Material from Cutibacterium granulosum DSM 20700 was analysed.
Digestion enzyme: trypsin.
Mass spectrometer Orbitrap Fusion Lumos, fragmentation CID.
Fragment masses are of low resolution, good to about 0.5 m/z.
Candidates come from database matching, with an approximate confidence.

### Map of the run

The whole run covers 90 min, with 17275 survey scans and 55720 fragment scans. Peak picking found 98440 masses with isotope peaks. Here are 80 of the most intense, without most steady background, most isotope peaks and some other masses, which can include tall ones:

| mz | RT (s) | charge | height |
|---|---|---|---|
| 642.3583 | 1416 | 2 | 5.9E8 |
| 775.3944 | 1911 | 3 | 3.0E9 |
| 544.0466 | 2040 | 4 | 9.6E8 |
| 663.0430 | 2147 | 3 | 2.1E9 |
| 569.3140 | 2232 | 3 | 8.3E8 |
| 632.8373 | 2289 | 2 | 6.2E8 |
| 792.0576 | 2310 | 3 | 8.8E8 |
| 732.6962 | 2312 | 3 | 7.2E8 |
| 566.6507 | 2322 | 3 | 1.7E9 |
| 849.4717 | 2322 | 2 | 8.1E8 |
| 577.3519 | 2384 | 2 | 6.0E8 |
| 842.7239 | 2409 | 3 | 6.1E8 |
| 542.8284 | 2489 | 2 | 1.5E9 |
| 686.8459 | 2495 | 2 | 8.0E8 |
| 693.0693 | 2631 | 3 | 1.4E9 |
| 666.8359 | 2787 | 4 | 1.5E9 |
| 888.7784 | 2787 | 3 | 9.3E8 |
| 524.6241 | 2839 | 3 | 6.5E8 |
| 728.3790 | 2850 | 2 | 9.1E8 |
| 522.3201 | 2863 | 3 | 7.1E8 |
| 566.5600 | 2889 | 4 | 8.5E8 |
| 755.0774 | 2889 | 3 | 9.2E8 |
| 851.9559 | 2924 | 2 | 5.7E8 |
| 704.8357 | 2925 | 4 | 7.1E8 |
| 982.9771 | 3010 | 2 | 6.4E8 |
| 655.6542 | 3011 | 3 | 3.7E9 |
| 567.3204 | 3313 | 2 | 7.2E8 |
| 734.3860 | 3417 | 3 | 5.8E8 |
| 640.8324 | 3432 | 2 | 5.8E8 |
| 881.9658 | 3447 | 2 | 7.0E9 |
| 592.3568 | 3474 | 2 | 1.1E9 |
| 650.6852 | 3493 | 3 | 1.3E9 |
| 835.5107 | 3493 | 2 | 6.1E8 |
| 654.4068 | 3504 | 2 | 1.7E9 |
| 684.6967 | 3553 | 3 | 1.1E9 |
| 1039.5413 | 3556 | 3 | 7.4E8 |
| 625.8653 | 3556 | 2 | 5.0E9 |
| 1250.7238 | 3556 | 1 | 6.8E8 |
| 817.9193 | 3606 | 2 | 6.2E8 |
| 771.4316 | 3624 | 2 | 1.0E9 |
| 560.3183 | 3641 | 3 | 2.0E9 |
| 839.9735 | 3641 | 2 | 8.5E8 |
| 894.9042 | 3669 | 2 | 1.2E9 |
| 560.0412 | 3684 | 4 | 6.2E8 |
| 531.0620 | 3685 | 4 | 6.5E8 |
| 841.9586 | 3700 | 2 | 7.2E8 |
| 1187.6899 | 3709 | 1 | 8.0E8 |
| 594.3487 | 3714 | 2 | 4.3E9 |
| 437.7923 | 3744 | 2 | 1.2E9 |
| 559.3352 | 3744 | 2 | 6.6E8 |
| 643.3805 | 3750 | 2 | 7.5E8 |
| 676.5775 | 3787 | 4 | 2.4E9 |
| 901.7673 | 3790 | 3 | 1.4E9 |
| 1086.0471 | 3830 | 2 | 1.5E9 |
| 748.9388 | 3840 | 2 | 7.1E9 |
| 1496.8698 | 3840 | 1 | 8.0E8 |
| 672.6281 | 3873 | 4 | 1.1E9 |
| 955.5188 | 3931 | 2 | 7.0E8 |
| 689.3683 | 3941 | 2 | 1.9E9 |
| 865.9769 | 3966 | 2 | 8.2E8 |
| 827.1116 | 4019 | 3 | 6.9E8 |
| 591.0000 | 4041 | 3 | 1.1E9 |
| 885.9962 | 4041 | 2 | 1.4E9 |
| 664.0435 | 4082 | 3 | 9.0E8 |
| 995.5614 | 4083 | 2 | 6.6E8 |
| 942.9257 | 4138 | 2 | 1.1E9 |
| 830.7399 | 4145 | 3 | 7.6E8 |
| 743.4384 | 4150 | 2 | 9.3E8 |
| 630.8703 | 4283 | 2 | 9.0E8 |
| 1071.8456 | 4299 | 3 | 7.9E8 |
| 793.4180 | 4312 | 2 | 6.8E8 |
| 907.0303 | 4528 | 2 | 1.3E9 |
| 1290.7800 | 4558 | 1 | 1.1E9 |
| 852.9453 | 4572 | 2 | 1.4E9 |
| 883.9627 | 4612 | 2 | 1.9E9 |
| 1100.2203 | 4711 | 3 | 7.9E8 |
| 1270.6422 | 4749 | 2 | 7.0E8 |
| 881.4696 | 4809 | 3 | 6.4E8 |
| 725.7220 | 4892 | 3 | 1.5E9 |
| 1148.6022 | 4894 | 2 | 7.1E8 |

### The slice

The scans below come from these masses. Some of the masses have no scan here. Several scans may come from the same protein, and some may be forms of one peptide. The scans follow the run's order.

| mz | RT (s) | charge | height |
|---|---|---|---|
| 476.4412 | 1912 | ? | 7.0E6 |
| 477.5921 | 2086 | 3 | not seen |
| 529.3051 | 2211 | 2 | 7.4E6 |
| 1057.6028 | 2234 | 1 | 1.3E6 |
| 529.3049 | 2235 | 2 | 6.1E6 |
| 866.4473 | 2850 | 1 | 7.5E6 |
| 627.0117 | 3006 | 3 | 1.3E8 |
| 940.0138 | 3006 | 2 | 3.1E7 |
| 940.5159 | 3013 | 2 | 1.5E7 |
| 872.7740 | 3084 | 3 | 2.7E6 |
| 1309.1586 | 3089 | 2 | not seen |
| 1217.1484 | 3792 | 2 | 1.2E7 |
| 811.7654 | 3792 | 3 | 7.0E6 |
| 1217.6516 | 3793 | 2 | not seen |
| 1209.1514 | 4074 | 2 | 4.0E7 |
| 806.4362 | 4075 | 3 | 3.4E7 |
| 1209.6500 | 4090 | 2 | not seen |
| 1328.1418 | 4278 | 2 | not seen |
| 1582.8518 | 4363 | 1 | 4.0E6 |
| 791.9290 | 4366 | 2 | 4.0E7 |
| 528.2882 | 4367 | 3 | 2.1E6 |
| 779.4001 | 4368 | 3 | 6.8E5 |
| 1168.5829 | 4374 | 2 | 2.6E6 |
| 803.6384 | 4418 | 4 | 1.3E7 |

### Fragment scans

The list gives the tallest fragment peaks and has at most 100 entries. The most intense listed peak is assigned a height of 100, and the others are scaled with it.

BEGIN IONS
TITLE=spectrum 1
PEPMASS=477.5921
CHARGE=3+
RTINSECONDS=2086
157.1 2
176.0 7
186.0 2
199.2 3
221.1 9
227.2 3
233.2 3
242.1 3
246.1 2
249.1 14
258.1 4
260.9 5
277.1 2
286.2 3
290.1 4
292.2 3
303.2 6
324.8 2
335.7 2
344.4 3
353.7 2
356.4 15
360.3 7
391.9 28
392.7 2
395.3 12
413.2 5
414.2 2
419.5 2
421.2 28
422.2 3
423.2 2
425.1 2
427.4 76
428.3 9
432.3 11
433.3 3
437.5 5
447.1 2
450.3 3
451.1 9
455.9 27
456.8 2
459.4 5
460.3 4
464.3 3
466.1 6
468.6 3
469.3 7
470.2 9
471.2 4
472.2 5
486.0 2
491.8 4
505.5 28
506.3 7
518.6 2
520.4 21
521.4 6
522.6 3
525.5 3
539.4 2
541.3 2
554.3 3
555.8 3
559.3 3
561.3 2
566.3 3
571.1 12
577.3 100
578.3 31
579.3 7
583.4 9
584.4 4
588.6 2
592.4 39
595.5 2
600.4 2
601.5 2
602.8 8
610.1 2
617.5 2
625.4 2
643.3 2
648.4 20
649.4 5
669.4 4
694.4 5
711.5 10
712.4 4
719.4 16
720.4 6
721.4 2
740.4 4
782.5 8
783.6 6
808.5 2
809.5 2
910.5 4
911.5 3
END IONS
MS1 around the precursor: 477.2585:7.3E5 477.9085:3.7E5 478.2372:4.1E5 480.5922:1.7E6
Fragment matches: y2 +DR (290.1) | y3 +M (421.2) | y4 +V (520.4) | y5 +G (577.3) | y6 +A (648.4) | y6++ (324.8) | y7 +A (719.4) | y7++ (360.3) | b4 (470.2) | b5 +I (583.4) | b6 +Q (711.5) | b6++ (356.4) | b7 +A (782.5) | b7++ (391.9) | b8++ +A (427.4) | b9 +G (910.5) | b9++ (455.9) | b10++ +V (505.5) | b11++ +M (571.1) | y5-H2O (559.3) | y3 M+1 (422.2) | y4 M+1 (521.4) | y5 M+1 (578.3) | b5 M+1 (584.4) | y6 M+1 (649.4) | b6 M+1 (712.4) | y7 M+1 (720.4)
Interpretation: RALEIQAAGVMDR selected as M+1
Assignment confidence: probable
Other candidates: none in contention

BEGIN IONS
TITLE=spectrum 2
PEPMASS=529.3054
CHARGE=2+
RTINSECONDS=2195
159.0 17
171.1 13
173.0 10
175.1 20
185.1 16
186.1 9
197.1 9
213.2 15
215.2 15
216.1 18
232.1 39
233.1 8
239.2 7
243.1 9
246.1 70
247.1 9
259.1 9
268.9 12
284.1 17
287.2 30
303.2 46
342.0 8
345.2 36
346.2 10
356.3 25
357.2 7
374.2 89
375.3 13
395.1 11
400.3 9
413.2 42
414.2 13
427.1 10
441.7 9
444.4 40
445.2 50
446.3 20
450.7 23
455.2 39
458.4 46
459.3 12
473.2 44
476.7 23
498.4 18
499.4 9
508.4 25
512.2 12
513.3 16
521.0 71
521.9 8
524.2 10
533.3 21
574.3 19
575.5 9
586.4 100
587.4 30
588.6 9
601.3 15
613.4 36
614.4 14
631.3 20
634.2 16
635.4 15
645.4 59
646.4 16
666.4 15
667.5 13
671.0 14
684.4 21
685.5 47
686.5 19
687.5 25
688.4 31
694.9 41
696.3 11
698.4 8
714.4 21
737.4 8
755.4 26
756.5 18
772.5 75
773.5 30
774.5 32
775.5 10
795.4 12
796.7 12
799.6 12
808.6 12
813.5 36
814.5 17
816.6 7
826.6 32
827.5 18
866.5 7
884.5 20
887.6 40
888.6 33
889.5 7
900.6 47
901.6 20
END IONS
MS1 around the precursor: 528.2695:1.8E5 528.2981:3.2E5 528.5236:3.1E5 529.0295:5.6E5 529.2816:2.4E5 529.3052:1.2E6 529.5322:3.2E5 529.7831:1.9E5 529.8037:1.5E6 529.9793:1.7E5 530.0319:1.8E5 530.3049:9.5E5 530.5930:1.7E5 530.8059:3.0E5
Fragment matches: y1 +R (175.1) | y2 +G (232.1) | y3 +A (303.2) | y4 +A (374.2) | y5 +A (445.2) | y7 +LS (645.4) | y8 +E (774.5) | y9 +L (887.6) | y9++ (444.4) | b2 +AV (171.1) | b3 +L (284.1) | b4 +E (413.2) | b6 +LS (613.4) | b7 +A (684.4) | b8 +A (755.4) | b9 +A (826.6) | y4-H2O (356.3) | b7-H2O (666.4) | b8-H2O (737.4) | b10-NH3 (866.5) | y4 M+1 (375.3) | b4 M+1 (414.2) | y5 M+1 (446.3) | b6 M+1 (614.4) | y7 M+1 (646.4) | y8 M+1 (775.5) | b9 M+1 (827.5)
Interpretation: AVLELSAAAGR
Assignment confidence: confident
Other candidates: none in contention

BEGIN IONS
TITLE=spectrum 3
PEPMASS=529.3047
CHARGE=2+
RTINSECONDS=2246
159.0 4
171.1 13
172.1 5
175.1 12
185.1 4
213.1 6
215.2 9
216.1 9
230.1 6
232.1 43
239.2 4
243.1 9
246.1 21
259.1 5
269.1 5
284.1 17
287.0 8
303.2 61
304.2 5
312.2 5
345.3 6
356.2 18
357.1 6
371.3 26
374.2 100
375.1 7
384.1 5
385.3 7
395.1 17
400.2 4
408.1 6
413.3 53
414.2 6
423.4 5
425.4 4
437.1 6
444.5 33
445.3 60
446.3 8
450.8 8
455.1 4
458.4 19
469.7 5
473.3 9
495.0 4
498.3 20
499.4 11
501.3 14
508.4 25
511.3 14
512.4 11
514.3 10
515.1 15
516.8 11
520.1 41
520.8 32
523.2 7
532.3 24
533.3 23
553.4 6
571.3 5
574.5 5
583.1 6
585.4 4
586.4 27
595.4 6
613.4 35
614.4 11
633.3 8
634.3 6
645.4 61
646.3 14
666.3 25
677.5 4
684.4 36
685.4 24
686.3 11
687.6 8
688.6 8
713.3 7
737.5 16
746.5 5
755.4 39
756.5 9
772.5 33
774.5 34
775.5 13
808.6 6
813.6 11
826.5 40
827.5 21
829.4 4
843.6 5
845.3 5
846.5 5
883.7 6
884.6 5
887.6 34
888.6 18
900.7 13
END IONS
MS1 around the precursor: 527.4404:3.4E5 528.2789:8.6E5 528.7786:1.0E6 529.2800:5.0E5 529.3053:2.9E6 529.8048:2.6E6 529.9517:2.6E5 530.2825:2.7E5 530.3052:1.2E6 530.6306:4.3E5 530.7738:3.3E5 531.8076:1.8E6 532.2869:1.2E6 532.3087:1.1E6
The same precursor as scan 2. The peaks in common include scan 2's y2, y3, y4, y5, y7, y8, y9 and y9++.
Fragment matches: y1 +R (175.1) | y2 +G (232.1) | y3 +A (303.2) | y4 +A (374.2) | y5 +A (445.3) | y6 +S (532.3) | y7 +L (645.4) | y8 +E (774.5) | y9 +L (887.6) | y9++ (444.5) | b2 +AV (171.1) | b3 +L (284.1) | b4 +E (413.3) | b6 +LS (613.4) | b7 +A (684.4) | b8 +A (755.4) | b9 +A (826.5) | y2-NH3 (215.2) | y4-H2O (356.2) | y6-H2O (514.3) | b5-H2O (508.4) | b6-H2O (595.4) | b8-H2O (737.5) | a4 (385.3) | a5 (498.3) | a6 (585.4) | precursor-H2O++ (520.1) | y4 M+1 (375.1) | b4 M+1 (414.2) | y5 M+1 (446.3) | b6 M+1 (614.4) | y7 M+1 (646.3) | b8 M+1 (756.5) | y8 M+1 (775.5) | b9 M+1 (827.5) | y9 M+1 (888.6)
Interpretation: AVLELSAAAGR
Assignment confidence: confident
Other candidates: none in contention

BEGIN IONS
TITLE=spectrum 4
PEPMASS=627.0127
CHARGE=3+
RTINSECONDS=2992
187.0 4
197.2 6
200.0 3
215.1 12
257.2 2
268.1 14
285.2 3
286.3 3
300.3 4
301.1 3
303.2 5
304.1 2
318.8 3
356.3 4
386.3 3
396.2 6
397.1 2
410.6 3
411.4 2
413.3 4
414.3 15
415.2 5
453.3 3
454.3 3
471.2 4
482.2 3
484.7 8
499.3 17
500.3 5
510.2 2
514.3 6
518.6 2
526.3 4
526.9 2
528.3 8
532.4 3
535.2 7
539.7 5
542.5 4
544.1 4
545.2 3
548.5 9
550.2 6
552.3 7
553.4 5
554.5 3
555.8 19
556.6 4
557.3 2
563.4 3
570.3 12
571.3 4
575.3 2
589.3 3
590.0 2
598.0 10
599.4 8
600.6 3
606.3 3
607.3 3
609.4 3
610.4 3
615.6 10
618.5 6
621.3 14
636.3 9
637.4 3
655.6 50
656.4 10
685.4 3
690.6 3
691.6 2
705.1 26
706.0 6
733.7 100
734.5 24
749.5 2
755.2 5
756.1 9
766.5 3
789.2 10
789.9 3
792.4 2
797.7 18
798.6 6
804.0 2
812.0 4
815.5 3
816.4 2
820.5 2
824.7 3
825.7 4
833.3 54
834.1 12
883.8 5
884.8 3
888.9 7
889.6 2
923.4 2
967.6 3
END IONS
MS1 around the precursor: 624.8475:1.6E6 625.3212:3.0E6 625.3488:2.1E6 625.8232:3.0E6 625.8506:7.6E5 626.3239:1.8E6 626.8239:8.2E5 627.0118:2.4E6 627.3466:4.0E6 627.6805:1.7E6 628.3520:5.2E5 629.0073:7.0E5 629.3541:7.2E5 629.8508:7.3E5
Fragment matches: y3 +AGR (303.2) | y5 +PV (499.3) | y6 +H (636.3) | y7 +I (749.5) | y8 +A (820.5) | y9 +F (967.6) | y10++ +Q (548.5) | y11++ +V (598.0) | y12++ +D (655.6) | y13++ +V (705.1) | y14++ +G (733.7) | y15++ +Q (797.7) | y16++ +A (833.3) | y16+++ (555.8) | b2 +LT (215.1) | b4 +AQ (414.3) | b5 +G (471.2) | b6 +V (570.3) | b7 +D (685.4) | b15++ (789.2) | b3-H2O (268.1) | b4-H2O (396.2) | b5-H2O (453.3) | b6-H2O (552.3) | precursor-H2O+++ (621.3) | b4 M+1 (415.2) | y5 M+1 (500.3) | b6 M+1 (571.3) | y6 M+1 (637.4)
Interpretation: LTAQGVDVQFAIHPVAGR
Assignment confidence: confident
Other candidates: none in contention

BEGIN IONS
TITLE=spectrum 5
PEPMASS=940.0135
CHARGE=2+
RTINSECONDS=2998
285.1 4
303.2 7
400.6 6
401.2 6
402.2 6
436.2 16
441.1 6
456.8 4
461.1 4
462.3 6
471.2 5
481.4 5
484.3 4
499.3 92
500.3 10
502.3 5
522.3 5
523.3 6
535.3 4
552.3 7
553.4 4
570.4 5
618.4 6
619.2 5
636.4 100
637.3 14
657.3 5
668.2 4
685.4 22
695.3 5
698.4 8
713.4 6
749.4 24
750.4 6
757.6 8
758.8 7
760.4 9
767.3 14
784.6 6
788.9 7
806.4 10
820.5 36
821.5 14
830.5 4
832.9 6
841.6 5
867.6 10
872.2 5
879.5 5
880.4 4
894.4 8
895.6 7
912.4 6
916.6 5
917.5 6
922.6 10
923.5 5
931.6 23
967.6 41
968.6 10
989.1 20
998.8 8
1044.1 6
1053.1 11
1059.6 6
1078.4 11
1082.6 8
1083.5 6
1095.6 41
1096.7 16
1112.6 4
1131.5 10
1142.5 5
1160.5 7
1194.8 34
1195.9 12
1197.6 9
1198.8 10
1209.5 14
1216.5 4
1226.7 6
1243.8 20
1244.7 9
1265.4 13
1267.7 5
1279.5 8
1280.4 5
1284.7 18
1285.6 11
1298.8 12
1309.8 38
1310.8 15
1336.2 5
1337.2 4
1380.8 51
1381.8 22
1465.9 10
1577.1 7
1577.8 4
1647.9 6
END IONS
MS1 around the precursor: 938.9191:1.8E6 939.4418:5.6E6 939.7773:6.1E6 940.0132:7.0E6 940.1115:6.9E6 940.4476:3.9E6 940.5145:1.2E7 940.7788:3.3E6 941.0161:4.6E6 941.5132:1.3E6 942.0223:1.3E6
Same neutral mass as scan 4, in a different charge state and at about the same time. Shared peaks include that scan's b6, b7, y3, y5, y6, y7, y8 and y9.
Fragment matches: y3 +AGR (303.2) | y4 +V (402.2) | y5 +P (499.3) | y6 +H (636.4) | y7 +I (749.4) | y8 +A (820.5) | y9 +F (967.6) | y9++ (484.3) | y10 +Q (1095.6) | y11 +V (1194.8) | y12 +D (1309.8) | y14 +GV (1465.9) | b5 (471.2) | b6 +V (570.4) | b7 +D (685.4) | b8 +V (784.6) | b9 +Q (912.4) | b10 +F (1059.6) | b12 +AI (1243.8) | b13 +H (1380.8) | y3-H2O (285.1) | y5-H2O (481.4) | y6-H2O (618.4) | b6-H2O (552.3) | b9-H2O (894.4) | b11-H2O (1112.6) | b12-NH3 (1226.7) | a7 (657.3) | y5 M+1 (500.3) | y6 M+1 (637.3) | y7 M+1 (750.4) | y8 M+1 (821.5) | y9 M+1 (968.6) | y10 M+1 (1096.7) | y11 M+1 (1195.9) | b12 M+1 (1244.7) | y12 M+1 (1310.8) | b13 M+1 (1381.8)
Interpretation: LTAQGVDVQFAIHPVAGR
Assignment confidence: confident
Other candidates: none in contention

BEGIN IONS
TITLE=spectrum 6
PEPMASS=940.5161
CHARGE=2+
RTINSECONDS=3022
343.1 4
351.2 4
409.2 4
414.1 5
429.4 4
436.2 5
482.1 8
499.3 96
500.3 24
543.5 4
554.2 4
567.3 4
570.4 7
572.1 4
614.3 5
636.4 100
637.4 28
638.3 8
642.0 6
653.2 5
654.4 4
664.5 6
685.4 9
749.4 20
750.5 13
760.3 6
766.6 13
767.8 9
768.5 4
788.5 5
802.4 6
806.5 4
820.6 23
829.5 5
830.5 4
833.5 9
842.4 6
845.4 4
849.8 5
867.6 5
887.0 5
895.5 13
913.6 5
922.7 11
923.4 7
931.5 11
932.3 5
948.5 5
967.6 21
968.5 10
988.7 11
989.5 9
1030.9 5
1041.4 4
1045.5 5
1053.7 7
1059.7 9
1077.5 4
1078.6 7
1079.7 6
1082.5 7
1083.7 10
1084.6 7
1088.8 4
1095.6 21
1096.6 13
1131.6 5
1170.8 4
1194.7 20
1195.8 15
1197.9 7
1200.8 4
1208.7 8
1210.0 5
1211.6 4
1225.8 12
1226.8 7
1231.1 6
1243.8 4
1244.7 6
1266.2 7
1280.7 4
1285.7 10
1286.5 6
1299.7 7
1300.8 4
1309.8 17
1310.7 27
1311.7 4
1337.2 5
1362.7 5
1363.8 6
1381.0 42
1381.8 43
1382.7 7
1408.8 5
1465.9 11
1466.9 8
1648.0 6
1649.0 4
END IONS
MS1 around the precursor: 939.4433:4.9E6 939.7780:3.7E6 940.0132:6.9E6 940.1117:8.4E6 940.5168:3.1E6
Fragment matches: y5 (499.3) | y6 +H (636.4) | y7 +I (749.4) | y8 +A (820.6) | y9 +F (967.6) | y10 +Q (1095.6) | y11 +V (1194.7) | y12 +D (1309.8) | y13 +V (1408.8) | y14 +G (1465.9) | b6 (570.4) | b7 +D (685.4) | b10 +VQF (1059.7) | b12 +AI (1243.8) | b16 (1648.0) | y8-H2O (802.4) | y10-NH3 (1078.6) | b8-H2O (766.6) | b9-NH3 (895.5) | b12-H2O (1225.8) | b13-H2O (1362.7) | b13-NH3 (1363.8) | y5 M+1 (500.3) | y6 M+1 (637.4) | y9 M+1 (968.5) | y10 M+1 (1096.6) | y11 M+1 (1195.8) | y14 M+1 (1466.9) | b16 M+1 (1649.0)
Interpretation: LTAQGVDVQFAIHPVAGR selected as M+1
Assignment confidence: confident
Other candidates: none in contention

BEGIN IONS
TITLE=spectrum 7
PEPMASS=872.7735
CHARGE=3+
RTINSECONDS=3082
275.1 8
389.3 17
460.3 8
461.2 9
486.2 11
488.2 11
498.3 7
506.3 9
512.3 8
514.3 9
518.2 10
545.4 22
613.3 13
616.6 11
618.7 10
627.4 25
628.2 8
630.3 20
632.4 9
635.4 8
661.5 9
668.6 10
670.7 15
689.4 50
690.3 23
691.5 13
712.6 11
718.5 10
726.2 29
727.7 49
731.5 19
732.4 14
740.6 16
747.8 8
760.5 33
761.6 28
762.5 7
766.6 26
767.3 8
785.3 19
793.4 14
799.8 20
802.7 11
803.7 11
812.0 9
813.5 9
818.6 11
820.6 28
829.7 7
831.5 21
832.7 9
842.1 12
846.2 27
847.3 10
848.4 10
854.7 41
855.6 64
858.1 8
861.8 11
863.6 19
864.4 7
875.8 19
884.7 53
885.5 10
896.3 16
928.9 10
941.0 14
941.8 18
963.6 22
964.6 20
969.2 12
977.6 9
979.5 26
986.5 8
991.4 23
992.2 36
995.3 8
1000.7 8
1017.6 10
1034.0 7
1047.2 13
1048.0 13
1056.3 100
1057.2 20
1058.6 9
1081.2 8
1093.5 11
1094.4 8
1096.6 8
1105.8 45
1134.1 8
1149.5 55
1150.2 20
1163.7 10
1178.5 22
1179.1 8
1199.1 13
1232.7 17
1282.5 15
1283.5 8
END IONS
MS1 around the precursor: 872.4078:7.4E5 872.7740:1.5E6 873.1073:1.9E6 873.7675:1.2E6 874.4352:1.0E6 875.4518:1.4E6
Fragment matches: y6 (632.4) | y7 +V (731.5) | y13++ (727.7) | y15++ +AD (820.6) | y16++ +Q (884.7) | y17++ +I (941.0) | y18++ +T (991.4) | y19++ +E (1056.3) | y20++ +V (1105.8) | y21++ +S (1149.5) | b5 (506.3) | b6 +E (635.4) | b9 +TIQ (977.6) | b11 +AD (1163.7) | b4-H2O (389.3) | b5-H2O (488.2) | b8-H2O (831.5)
Interpretation: YGVSVETIQADLSNRHDVASVAER
Assignment confidence: confident
Other candidates: none in contention

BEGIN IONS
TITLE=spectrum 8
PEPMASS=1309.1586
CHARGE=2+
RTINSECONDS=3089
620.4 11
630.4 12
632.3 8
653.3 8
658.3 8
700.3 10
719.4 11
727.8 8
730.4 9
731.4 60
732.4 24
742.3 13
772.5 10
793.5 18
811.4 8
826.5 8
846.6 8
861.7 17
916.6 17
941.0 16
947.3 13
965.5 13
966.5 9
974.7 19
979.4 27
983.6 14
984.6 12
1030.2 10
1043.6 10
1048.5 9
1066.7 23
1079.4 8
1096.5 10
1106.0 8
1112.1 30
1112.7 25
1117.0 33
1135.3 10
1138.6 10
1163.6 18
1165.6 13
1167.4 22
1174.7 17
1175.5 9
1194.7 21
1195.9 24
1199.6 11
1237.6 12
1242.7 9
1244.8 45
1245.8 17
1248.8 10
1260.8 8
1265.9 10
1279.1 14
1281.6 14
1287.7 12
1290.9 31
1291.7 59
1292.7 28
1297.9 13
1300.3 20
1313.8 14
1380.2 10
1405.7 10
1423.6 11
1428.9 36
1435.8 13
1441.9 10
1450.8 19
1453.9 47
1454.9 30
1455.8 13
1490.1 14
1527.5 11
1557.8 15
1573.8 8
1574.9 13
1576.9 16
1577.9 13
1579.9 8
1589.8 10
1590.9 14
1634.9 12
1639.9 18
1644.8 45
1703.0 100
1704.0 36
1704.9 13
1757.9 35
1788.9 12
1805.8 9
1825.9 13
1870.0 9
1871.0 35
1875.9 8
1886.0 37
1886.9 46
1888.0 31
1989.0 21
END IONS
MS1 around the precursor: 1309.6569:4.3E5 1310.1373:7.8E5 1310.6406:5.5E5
Fragment matches: y6 (632.3) | y7 +V (731.4) | y8 +D (846.6) | y9 +H (983.6) | y13 (1453.9) | y13++ (727.8) | y15 +AD (1639.9) | y20++ (1106.0) | b10 (1048.5) | b11 +D (1163.6) | b17 (1886.0) | y13-H2O (1435.8) | y7 M+1 (732.4) | y13 M+1 (1454.9) | b17 M+1 (1886.9)
Interpretation: YGVSVETIQADLSNRHDVASVAER selected as M+1
Assignment confidence: likely
Other candidates: YGVSVETIQADLSN[Deamidated]RHDVASVAER [unlikely]

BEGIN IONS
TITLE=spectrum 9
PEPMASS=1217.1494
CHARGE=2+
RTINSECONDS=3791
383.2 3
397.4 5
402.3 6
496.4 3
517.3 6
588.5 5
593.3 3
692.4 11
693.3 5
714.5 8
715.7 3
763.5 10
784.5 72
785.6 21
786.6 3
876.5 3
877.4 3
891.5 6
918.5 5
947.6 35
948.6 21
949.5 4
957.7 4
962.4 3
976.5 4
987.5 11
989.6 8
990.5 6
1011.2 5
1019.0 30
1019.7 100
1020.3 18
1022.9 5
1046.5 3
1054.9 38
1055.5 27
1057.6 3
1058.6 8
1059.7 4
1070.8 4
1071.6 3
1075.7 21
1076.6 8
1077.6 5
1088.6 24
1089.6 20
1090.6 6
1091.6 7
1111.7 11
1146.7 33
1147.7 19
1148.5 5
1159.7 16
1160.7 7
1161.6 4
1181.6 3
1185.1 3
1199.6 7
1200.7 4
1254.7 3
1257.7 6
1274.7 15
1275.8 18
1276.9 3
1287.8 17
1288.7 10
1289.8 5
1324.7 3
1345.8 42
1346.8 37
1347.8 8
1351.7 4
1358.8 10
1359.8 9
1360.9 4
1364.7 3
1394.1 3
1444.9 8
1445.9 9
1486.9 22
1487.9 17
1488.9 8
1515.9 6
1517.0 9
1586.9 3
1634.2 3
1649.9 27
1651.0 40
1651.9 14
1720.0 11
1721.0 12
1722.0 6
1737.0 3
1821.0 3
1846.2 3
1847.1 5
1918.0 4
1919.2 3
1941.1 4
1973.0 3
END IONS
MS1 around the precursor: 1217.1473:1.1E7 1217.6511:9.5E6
Fragment matches: y4 (402.3) | y5 +D (517.3) | y6 +A (588.5) | y8 +PV (784.5) | y9 +Y (947.6) | y10 +Q (1075.7) | y11 +A (1146.7) | y12 +Q (1274.7) | y13 +A (1345.8) | y14 +V (1444.9) | y15 +A (1515.9) | y17 +GM[Oxidation] (1720.0) | y20++ +PGY (1019.0) | y21++ +A (1054.9) | b4 (397.4) | b7 +PGY (714.5) | b9 +GM[Oxidation] (918.5) | b10 +A (989.6) | b11 +V (1088.6) | b12 +A (1159.7) | b13 +Q (1287.8) | b14 +A (1358.8) | b15 +Q (1486.9) | b16 +Y (1649.9) | y10-H2O (1057.6) | y10-NH3 (1058.6) | y12-NH3 (1257.7) | b7 M+1 (715.7) | y8 M+1 (785.6) | y9 M+1 (948.6) | y10-NH3 M+1 (1059.7) | y10 M+1 (1076.6) | b11 M+1 (1089.6) | y11 M+1 (1147.7) | b12 M+1 (1160.7) | b13 M+1 (1288.7) | y13 M+1 (1346.8) | b14 M+1 (1359.8) | b15 M+1 (1487.9) | y17 M+1 (1721.0)
Interpretation: VIIAPGYGM[Oxidation]AVAQAQYPVADLAAK
Assignment confidence: confident
Other candidates: none in contention

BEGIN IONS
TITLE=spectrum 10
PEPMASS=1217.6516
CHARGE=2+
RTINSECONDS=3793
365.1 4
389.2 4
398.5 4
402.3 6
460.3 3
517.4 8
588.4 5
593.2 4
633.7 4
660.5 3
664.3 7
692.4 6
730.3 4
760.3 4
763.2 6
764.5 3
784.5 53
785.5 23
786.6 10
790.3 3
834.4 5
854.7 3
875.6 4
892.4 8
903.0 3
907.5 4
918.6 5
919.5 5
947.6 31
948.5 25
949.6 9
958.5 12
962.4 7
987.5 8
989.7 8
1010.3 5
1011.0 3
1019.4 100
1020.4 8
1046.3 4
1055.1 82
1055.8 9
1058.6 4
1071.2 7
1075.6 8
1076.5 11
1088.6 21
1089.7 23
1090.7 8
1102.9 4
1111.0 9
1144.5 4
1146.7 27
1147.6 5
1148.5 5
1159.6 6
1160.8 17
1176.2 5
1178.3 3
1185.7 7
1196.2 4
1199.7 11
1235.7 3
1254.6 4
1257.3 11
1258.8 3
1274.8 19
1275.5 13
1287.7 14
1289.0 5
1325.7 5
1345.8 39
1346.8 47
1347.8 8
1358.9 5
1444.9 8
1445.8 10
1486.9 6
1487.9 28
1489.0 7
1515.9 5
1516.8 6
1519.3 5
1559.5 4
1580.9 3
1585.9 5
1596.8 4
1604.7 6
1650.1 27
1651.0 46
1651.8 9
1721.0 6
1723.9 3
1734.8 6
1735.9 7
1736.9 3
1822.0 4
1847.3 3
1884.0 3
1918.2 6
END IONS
Relative to scan 9, this peptide measures about 1.00 Da heavier. The peaks in common include that scan's b14, y4, y5, y6, y8, y9, y20++ and y21++.
Fragment matches: y4 (402.3) | y5 +D (517.4) | y6 +A (588.4) | y8 +PV (784.5) | y9 +Y (947.6) | y10 +Q[Deamidated] (1076.5) | y12 +QA (1275.5) | y13 +A (1346.8) | y14 +V (1445.8) | y15 +A (1516.8) | y17 +GM[Oxidation] (1721.0) | y18 +Y (1884.0) | y20++ +PG (1019.4) | y21++ +A (1055.1) | b9 (918.6) | b10 +A (989.7) | b11 +V (1088.6) | b12 +A (1159.6) | b13 +Q (1287.7) | b14 +A (1358.9) | b15 +Q[Deamidated] (1487.9) | b16 +Y (1651.0) | b19 +PVA (1918.2) | y10-H2O (1058.6) | y8 M+1 (785.5) | y13 M+1 (1347.8) | b15 M+1 (1489.0) | b16 M+1 (1651.8)
Interpretation: VIIAPGYGM[Oxidation]AVAQAQ[Deamidated]YPVADLAAK
Assignment confidence: probable
Other candidates: none in contention

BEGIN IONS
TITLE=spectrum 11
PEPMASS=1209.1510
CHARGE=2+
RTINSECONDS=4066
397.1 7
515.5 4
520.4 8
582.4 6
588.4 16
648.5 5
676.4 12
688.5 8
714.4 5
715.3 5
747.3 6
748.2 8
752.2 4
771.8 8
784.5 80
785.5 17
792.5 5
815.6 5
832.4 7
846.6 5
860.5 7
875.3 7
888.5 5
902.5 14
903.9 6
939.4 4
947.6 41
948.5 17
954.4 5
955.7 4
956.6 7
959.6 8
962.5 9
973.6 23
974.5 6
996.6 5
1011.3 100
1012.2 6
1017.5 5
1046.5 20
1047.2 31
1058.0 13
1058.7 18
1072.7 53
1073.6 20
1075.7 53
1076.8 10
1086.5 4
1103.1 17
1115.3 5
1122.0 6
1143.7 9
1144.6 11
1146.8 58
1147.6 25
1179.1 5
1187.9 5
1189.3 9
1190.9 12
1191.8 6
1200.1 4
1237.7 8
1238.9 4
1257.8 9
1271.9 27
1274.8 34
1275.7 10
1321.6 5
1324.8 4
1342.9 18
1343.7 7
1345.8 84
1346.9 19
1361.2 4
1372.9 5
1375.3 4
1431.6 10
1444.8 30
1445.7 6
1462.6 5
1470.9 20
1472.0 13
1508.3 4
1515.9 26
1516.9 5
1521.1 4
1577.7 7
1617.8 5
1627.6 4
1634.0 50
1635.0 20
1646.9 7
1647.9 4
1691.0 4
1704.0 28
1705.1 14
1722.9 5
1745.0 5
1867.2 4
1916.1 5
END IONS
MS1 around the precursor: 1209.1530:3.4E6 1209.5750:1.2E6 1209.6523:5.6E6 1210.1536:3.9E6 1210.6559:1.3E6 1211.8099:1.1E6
Against scan 9, this peptide measures about 16.00 Da lighter. The peaks in common include that scan's y8, y9, y10, y11, y12, y13, y14 and y15. Shifted by that mass: that scan's b9 to 902.5, b10 to 973.6, b11 to 1072.7, b12 to 1143.7, b13 to 1271.9.
Fragment matches: y6 (588.4) | y8 +PV (784.5) | y9 +Y (947.6) | y10 +Q (1075.7) | y11 +A (1146.8) | y12 +Q (1274.8) | y13 +A (1345.8) | y14 +V (1444.8) | y15 +A (1515.9) | y16 +M (1646.9) | y17 +G (1704.0) | y18 +Y (1867.2) | y19++ +G (962.5) | y20++ +P (1011.3) | y21++ +A (1046.5) | y22++ +I (1103.1) | b9 (902.5) | b10 +A (973.6) | b11 +V (1072.7) | b12 +A (1143.7) | b13 +Q (1271.9) | b14 +A (1342.9) | b15 +Q (1470.9) | b16 +Y (1634.0) | y10-NH3 (1058.7) | y12-NH3 (1257.8) | b10-H2O (955.7) | b10-NH3 (956.6) | b14-H2O (1324.8) | y8 M+1 (785.5) | y9 M+1 (948.5) | b10 M+1 (974.5) | b11 M+1 (1073.6) | y10 M+1 (1076.8) | y11 M+1 (1147.6) | y12 M+1 (1275.7) | b14 M+1 (1343.7) | y13 M+1 (1346.9) | y14 M+1 (1445.7) | b15 M+1 (1472.0) | y15 M+1 (1516.9) | b16 M+1 (1635.0) | y16 M+1 (1647.9) | y17 M+1 (1705.1)
Interpretation: VIIAPGYGMAVAQAQYPVADLAAK
Assignment confidence: confident
Other candidates: none in contention

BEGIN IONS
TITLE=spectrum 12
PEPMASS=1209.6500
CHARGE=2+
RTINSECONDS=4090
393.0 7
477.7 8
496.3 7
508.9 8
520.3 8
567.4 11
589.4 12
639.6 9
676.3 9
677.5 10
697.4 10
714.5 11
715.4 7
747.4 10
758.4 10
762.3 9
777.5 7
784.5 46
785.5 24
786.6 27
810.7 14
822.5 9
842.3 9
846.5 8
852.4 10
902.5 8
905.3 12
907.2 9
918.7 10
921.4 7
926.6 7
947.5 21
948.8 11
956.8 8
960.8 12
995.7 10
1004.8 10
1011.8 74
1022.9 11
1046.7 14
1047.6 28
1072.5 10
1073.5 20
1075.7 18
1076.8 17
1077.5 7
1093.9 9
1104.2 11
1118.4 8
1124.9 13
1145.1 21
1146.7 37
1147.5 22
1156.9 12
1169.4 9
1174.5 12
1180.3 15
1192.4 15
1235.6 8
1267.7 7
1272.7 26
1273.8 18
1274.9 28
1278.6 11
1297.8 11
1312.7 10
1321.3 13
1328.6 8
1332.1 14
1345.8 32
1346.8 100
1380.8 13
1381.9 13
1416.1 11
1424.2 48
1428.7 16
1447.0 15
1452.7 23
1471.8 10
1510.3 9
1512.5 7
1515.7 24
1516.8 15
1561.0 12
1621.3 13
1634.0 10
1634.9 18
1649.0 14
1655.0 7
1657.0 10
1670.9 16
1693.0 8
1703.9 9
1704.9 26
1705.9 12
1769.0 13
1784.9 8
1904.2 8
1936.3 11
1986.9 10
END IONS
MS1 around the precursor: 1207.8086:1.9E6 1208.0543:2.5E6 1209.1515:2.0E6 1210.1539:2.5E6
Fragment matches: y8 (784.5) | y9 +Y (947.5) | y10 +Q (1075.7) | y11 +A (1146.7) | y13 +AQ[Deamidated] (1346.8) | y15 +AV (1516.8) | y17 +GM (1704.9) | y20++ +PGY (1011.8) | b7 (714.5) | b9 +GM (902.5) | b11 +AV (1072.5) | b13 +AQ[Deamidated] (1272.7) | b15 +AQ (1471.8) | b16 +Y (1634.9) | a17 (1703.9) | y8 M+1 (785.5) | y11 M+1 (1147.5) | b13 M+1 (1273.8) | y17 M+1 (1705.9)
Interpretation: VIIAPGYGMAVAQ[Deamidated]AQYPVADLAAK
Assignment confidence: possible
Other candidates: VIIAPGYGMAVAQAQYPVADLAAK selected as M+1 [unlikely]

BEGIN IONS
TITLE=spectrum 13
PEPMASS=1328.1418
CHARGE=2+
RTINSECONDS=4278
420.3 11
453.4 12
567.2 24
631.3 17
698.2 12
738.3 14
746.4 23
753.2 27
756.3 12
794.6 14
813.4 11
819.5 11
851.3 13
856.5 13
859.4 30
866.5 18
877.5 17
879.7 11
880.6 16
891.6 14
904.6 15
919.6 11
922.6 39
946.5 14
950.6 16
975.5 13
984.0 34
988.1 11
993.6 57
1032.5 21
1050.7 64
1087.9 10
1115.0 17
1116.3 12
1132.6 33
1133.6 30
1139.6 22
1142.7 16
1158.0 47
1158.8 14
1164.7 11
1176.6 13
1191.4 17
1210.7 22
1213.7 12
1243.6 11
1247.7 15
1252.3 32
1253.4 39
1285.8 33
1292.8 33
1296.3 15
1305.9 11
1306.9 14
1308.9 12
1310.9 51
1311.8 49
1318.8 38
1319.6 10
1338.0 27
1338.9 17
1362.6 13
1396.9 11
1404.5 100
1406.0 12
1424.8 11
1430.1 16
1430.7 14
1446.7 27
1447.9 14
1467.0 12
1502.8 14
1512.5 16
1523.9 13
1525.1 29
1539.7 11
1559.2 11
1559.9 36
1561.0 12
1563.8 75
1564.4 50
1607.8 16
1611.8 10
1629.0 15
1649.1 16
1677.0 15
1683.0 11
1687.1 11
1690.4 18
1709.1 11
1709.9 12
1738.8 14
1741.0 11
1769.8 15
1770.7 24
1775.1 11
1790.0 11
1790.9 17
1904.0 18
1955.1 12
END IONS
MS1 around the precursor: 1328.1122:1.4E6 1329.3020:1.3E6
Fragment matches: y4 (420.3) | y8 (819.5) | y11 +ELA (1132.6) | y12 +D (1247.7) | y13 +A (1318.8) | y14 +K (1446.7) | y15 +I (1559.9) | y17 +TE (1790.0) | y23++ (1158.0) | b6 (567.2) | b8 +GE (753.2) | b9 +I (866.5) | b12-H2O (1191.4) | y14 M+1 (1447.9) | y15 M+1 (1561.0)
Interpretation: [Gln->pyro-Glu]-QDDGPAGEITEIKADELASQLADASK
Assignment confidence: probable
Other candidates: none in contention

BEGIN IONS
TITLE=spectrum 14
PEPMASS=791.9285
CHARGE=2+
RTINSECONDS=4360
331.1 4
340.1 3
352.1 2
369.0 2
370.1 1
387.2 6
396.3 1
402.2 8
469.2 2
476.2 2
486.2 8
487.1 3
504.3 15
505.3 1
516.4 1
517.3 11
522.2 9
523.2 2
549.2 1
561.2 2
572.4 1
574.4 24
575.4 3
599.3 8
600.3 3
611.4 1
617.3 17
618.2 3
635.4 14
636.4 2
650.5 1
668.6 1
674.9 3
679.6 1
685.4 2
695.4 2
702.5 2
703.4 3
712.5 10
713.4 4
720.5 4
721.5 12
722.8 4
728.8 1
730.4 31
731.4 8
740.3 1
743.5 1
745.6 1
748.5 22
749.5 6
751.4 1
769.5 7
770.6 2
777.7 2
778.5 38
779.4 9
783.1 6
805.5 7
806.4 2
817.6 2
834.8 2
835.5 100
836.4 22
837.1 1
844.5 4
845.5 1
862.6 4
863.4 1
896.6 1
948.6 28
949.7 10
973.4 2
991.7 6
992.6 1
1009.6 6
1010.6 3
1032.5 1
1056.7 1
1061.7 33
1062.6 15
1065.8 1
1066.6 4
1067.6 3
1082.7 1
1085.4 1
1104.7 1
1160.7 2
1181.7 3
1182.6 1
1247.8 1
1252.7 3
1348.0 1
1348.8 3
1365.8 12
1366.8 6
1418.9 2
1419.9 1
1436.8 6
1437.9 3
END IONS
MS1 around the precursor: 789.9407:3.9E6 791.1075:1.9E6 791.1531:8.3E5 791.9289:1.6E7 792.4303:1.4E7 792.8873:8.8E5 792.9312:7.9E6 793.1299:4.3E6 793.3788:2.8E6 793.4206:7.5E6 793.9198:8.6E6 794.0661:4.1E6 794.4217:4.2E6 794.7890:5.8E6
Fragment matches: y4 (402.2) | y5 +D (517.3) | y6 +G (574.4) | y7 +F (721.5) | y8 +G (778.5) | y9 +G (835.5) | y10 +L (948.6) | y11 +I (1061.7) | y12 +V (1160.7) | y14++ +TS (674.9) | b5 (522.2) | b6 +I (635.4) | b7 +L (748.5) | b8 +G (805.5) | b9 +G (862.6) | b10 +F (1009.6) | b11 +G (1066.6) | b12 +D (1181.7) | b13 +A (1252.7) | b14 +I (1365.8) | b15 +A (1436.8) | y7-H2O (703.4) | b5-H2O (504.3) | b6-H2O (617.3) | b7-H2O (730.4) | b9-H2O (844.5) | b10-H2O (991.7) | b15-H2O (1418.9) | a7 (720.5) | precursor-H2O++ (783.1) | b5-H2O M+1 (505.3) | b5 M+1 (523.2) | y6 M+1 (575.4) | b6-H2O M+1 (618.2) | b6 M+1 (636.4) | b7-H2O M+1 (731.4) | b7 M+1 (749.5) | y8 M+1 (779.4) | b8 M+1 (806.4) | y9 M+1 (836.4) | b9-H2O M+1 (845.5) | b9 M+1 (863.4) | y10 M+1 (949.7) | b10-H2O M+1 (992.6) | b10 M+1 (1010.6) | y11 M+1 (1062.6) | b11 M+1 (1067.6) | b12 M+1 (1182.6) | b14 M+1 (1366.8) | b15-H2O M+1 (1419.9) | b15 M+1 (1437.9)
Interpretation: SFTSVILGGFGDAIAK
Assignment confidence: confident
Other candidates: none in contention

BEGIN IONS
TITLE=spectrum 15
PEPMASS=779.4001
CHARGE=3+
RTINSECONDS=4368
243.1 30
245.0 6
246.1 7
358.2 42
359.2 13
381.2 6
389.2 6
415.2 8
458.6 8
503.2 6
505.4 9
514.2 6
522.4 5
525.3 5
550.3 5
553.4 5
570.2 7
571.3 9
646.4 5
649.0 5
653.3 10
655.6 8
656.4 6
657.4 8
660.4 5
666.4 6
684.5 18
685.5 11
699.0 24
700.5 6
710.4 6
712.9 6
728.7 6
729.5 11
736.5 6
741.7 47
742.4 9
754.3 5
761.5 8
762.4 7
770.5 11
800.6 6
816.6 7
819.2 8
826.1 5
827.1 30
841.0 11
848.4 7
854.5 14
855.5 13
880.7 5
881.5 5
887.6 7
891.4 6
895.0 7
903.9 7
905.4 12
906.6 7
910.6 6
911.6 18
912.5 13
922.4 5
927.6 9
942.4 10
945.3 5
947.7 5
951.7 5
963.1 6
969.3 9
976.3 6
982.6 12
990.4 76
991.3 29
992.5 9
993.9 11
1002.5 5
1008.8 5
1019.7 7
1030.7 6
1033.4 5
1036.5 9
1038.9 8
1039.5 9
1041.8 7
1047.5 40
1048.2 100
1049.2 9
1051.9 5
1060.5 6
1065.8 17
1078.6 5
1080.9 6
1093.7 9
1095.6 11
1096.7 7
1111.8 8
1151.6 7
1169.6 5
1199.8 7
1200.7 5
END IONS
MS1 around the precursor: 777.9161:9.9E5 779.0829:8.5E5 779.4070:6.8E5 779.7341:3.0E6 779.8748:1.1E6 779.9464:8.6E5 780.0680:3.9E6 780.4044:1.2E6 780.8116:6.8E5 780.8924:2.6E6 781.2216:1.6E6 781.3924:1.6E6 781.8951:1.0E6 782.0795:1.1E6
Fragment matches: y5 (525.3) | y7 +GF (729.5) | y8 +A (800.6) | y19++ (990.4) | y20++ +D (1047.5) | y20+++ (699.0) | y21+++ +E (741.7) | b2 +LE (243.1) | b3 +D (358.2) | b6 +PDS (657.4) | b7 +P (754.3) | b18++ (942.4) | b9 or b19-H2O++ (982.6) | b10 or b21++ (1095.6) | b3 M+1 (359.2)
Interpretation: LEDPDSPIDLLVNDAGFAVHAK
Assignment confidence: confident
Other candidates: none in contention

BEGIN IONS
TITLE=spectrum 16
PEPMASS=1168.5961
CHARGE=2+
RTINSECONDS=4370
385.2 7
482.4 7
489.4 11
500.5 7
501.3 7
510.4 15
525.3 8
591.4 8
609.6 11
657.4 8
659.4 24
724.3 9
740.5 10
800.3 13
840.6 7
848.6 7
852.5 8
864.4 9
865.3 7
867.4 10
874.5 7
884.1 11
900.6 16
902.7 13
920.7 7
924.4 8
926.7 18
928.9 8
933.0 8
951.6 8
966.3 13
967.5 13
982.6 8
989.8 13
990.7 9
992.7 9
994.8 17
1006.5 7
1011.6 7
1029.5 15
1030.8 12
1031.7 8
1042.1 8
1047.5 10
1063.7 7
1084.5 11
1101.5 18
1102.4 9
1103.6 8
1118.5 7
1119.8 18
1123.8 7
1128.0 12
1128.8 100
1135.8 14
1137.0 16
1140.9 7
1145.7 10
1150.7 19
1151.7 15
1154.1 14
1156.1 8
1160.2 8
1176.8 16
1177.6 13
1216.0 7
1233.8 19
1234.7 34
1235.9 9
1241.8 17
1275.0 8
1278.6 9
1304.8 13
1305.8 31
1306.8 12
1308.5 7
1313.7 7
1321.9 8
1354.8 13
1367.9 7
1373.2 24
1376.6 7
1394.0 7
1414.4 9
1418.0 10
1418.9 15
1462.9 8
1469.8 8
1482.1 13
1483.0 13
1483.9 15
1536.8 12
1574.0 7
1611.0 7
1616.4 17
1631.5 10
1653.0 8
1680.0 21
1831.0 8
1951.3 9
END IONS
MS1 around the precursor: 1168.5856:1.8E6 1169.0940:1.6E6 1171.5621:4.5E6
Fragment matches: y5 (525.3) | y10 (1029.5) | y11 +V (1128.8) | y12 +L (1241.8) | y13 +L (1354.8) | y14 +D (1469.8) | y16 +PI (1680.0) | y16++ (840.6) | y17++ +S (884.1) | b6 (657.4) | b8 +PI (867.4) | b9 +D (982.6) | b14 (1536.8) | y10-H2O (1011.6) | a13 (1394.0)
Interpretation: LEDPDSPIDLLVNDAGFAVHAK
Assignment confidence: confident
Other candidates: none in contention

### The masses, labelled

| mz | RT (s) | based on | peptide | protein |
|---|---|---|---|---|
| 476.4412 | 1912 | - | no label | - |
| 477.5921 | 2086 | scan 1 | RALEIQAAGVMDR selected as M+1 | atpA |
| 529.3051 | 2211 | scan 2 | AVLELSAAAGR | Short chain dehydrogenase (U1F115) |
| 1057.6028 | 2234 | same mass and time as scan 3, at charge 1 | AVLELSAAAGR | Short chain dehydrogenase (U1F115) |
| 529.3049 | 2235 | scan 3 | AVLELSAAAGR | Short chain dehydrogenase (U1F115) |
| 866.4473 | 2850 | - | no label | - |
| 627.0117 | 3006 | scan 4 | LTAQGVDVQFAIHPVAGR | pntB |
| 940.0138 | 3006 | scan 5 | LTAQGVDVQFAIHPVAGR | pntB |
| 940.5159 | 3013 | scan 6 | LTAQGVDVQFAIHPVAGR selected as M+1 | pntB |
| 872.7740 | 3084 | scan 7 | YGVSVETIQADLSNRHDVASVAER | Short chain dehydrogenase (U1F115) |
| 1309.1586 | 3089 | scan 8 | YGVSVETIQADLSNRHDVASVAER selected as M+1 (uncertain) | Short chain dehydrogenase (U1F115) |
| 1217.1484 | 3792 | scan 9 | VIIAPGYGM[Oxidation]AVAQAQYPVADLAAK | pntB |
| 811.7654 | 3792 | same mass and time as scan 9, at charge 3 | VIIAPGYGM[Oxidation]AVAQAQYPVADLAAK | pntB |
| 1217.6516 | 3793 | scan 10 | VIIAPGYGM[Oxidation]AVAQAQ[Deamidated]YPVADLAAK | pntB |
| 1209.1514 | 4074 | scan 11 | VIIAPGYGMAVAQAQYPVADLAAK | pntB |
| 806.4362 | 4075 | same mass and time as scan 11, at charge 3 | VIIAPGYGMAVAQAQYPVADLAAK | pntB |
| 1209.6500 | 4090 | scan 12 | VIIAPGYGMAVAQ[Deamidated]AQYPVADLAAK (only a guess) | pntB, if the peptide is right |
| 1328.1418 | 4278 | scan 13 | [Gln->pyro-Glu]-QDDGPAGEITEIKADELASQLADASK | pntB |
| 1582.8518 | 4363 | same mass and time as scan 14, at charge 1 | SFTSVILGGFGDAIAK | pntB |
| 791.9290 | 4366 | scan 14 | SFTSVILGGFGDAIAK | pntB |
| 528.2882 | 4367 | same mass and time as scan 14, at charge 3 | SFTSVILGGFGDAIAK | pntB |
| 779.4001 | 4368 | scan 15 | LEDPDSPIDLLVNDAGFAVHAK | Short chain dehydrogenase (U1F115) |
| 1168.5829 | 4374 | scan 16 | LEDPDSPIDLLVNDAGFAVHAK | Short chain dehydrogenase (U1F115) |
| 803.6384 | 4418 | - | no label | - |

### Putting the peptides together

- Scans 2, 3, 7, 8, 15 and 16: 3 peptides of Short chain dehydrogenase (H641_02733, U1F115). These scans cover residues 45-90 and 110-120 of its 276 residues.
- Scans 4, 5, 6, 9, 10, 11, 13 and 14: 4 peptides of NAD(P) transhydrogenase subunit beta (pntB, U1EVK0). These scans cover residues 270-353 of its 469 residues. Scan 12 may belong here too.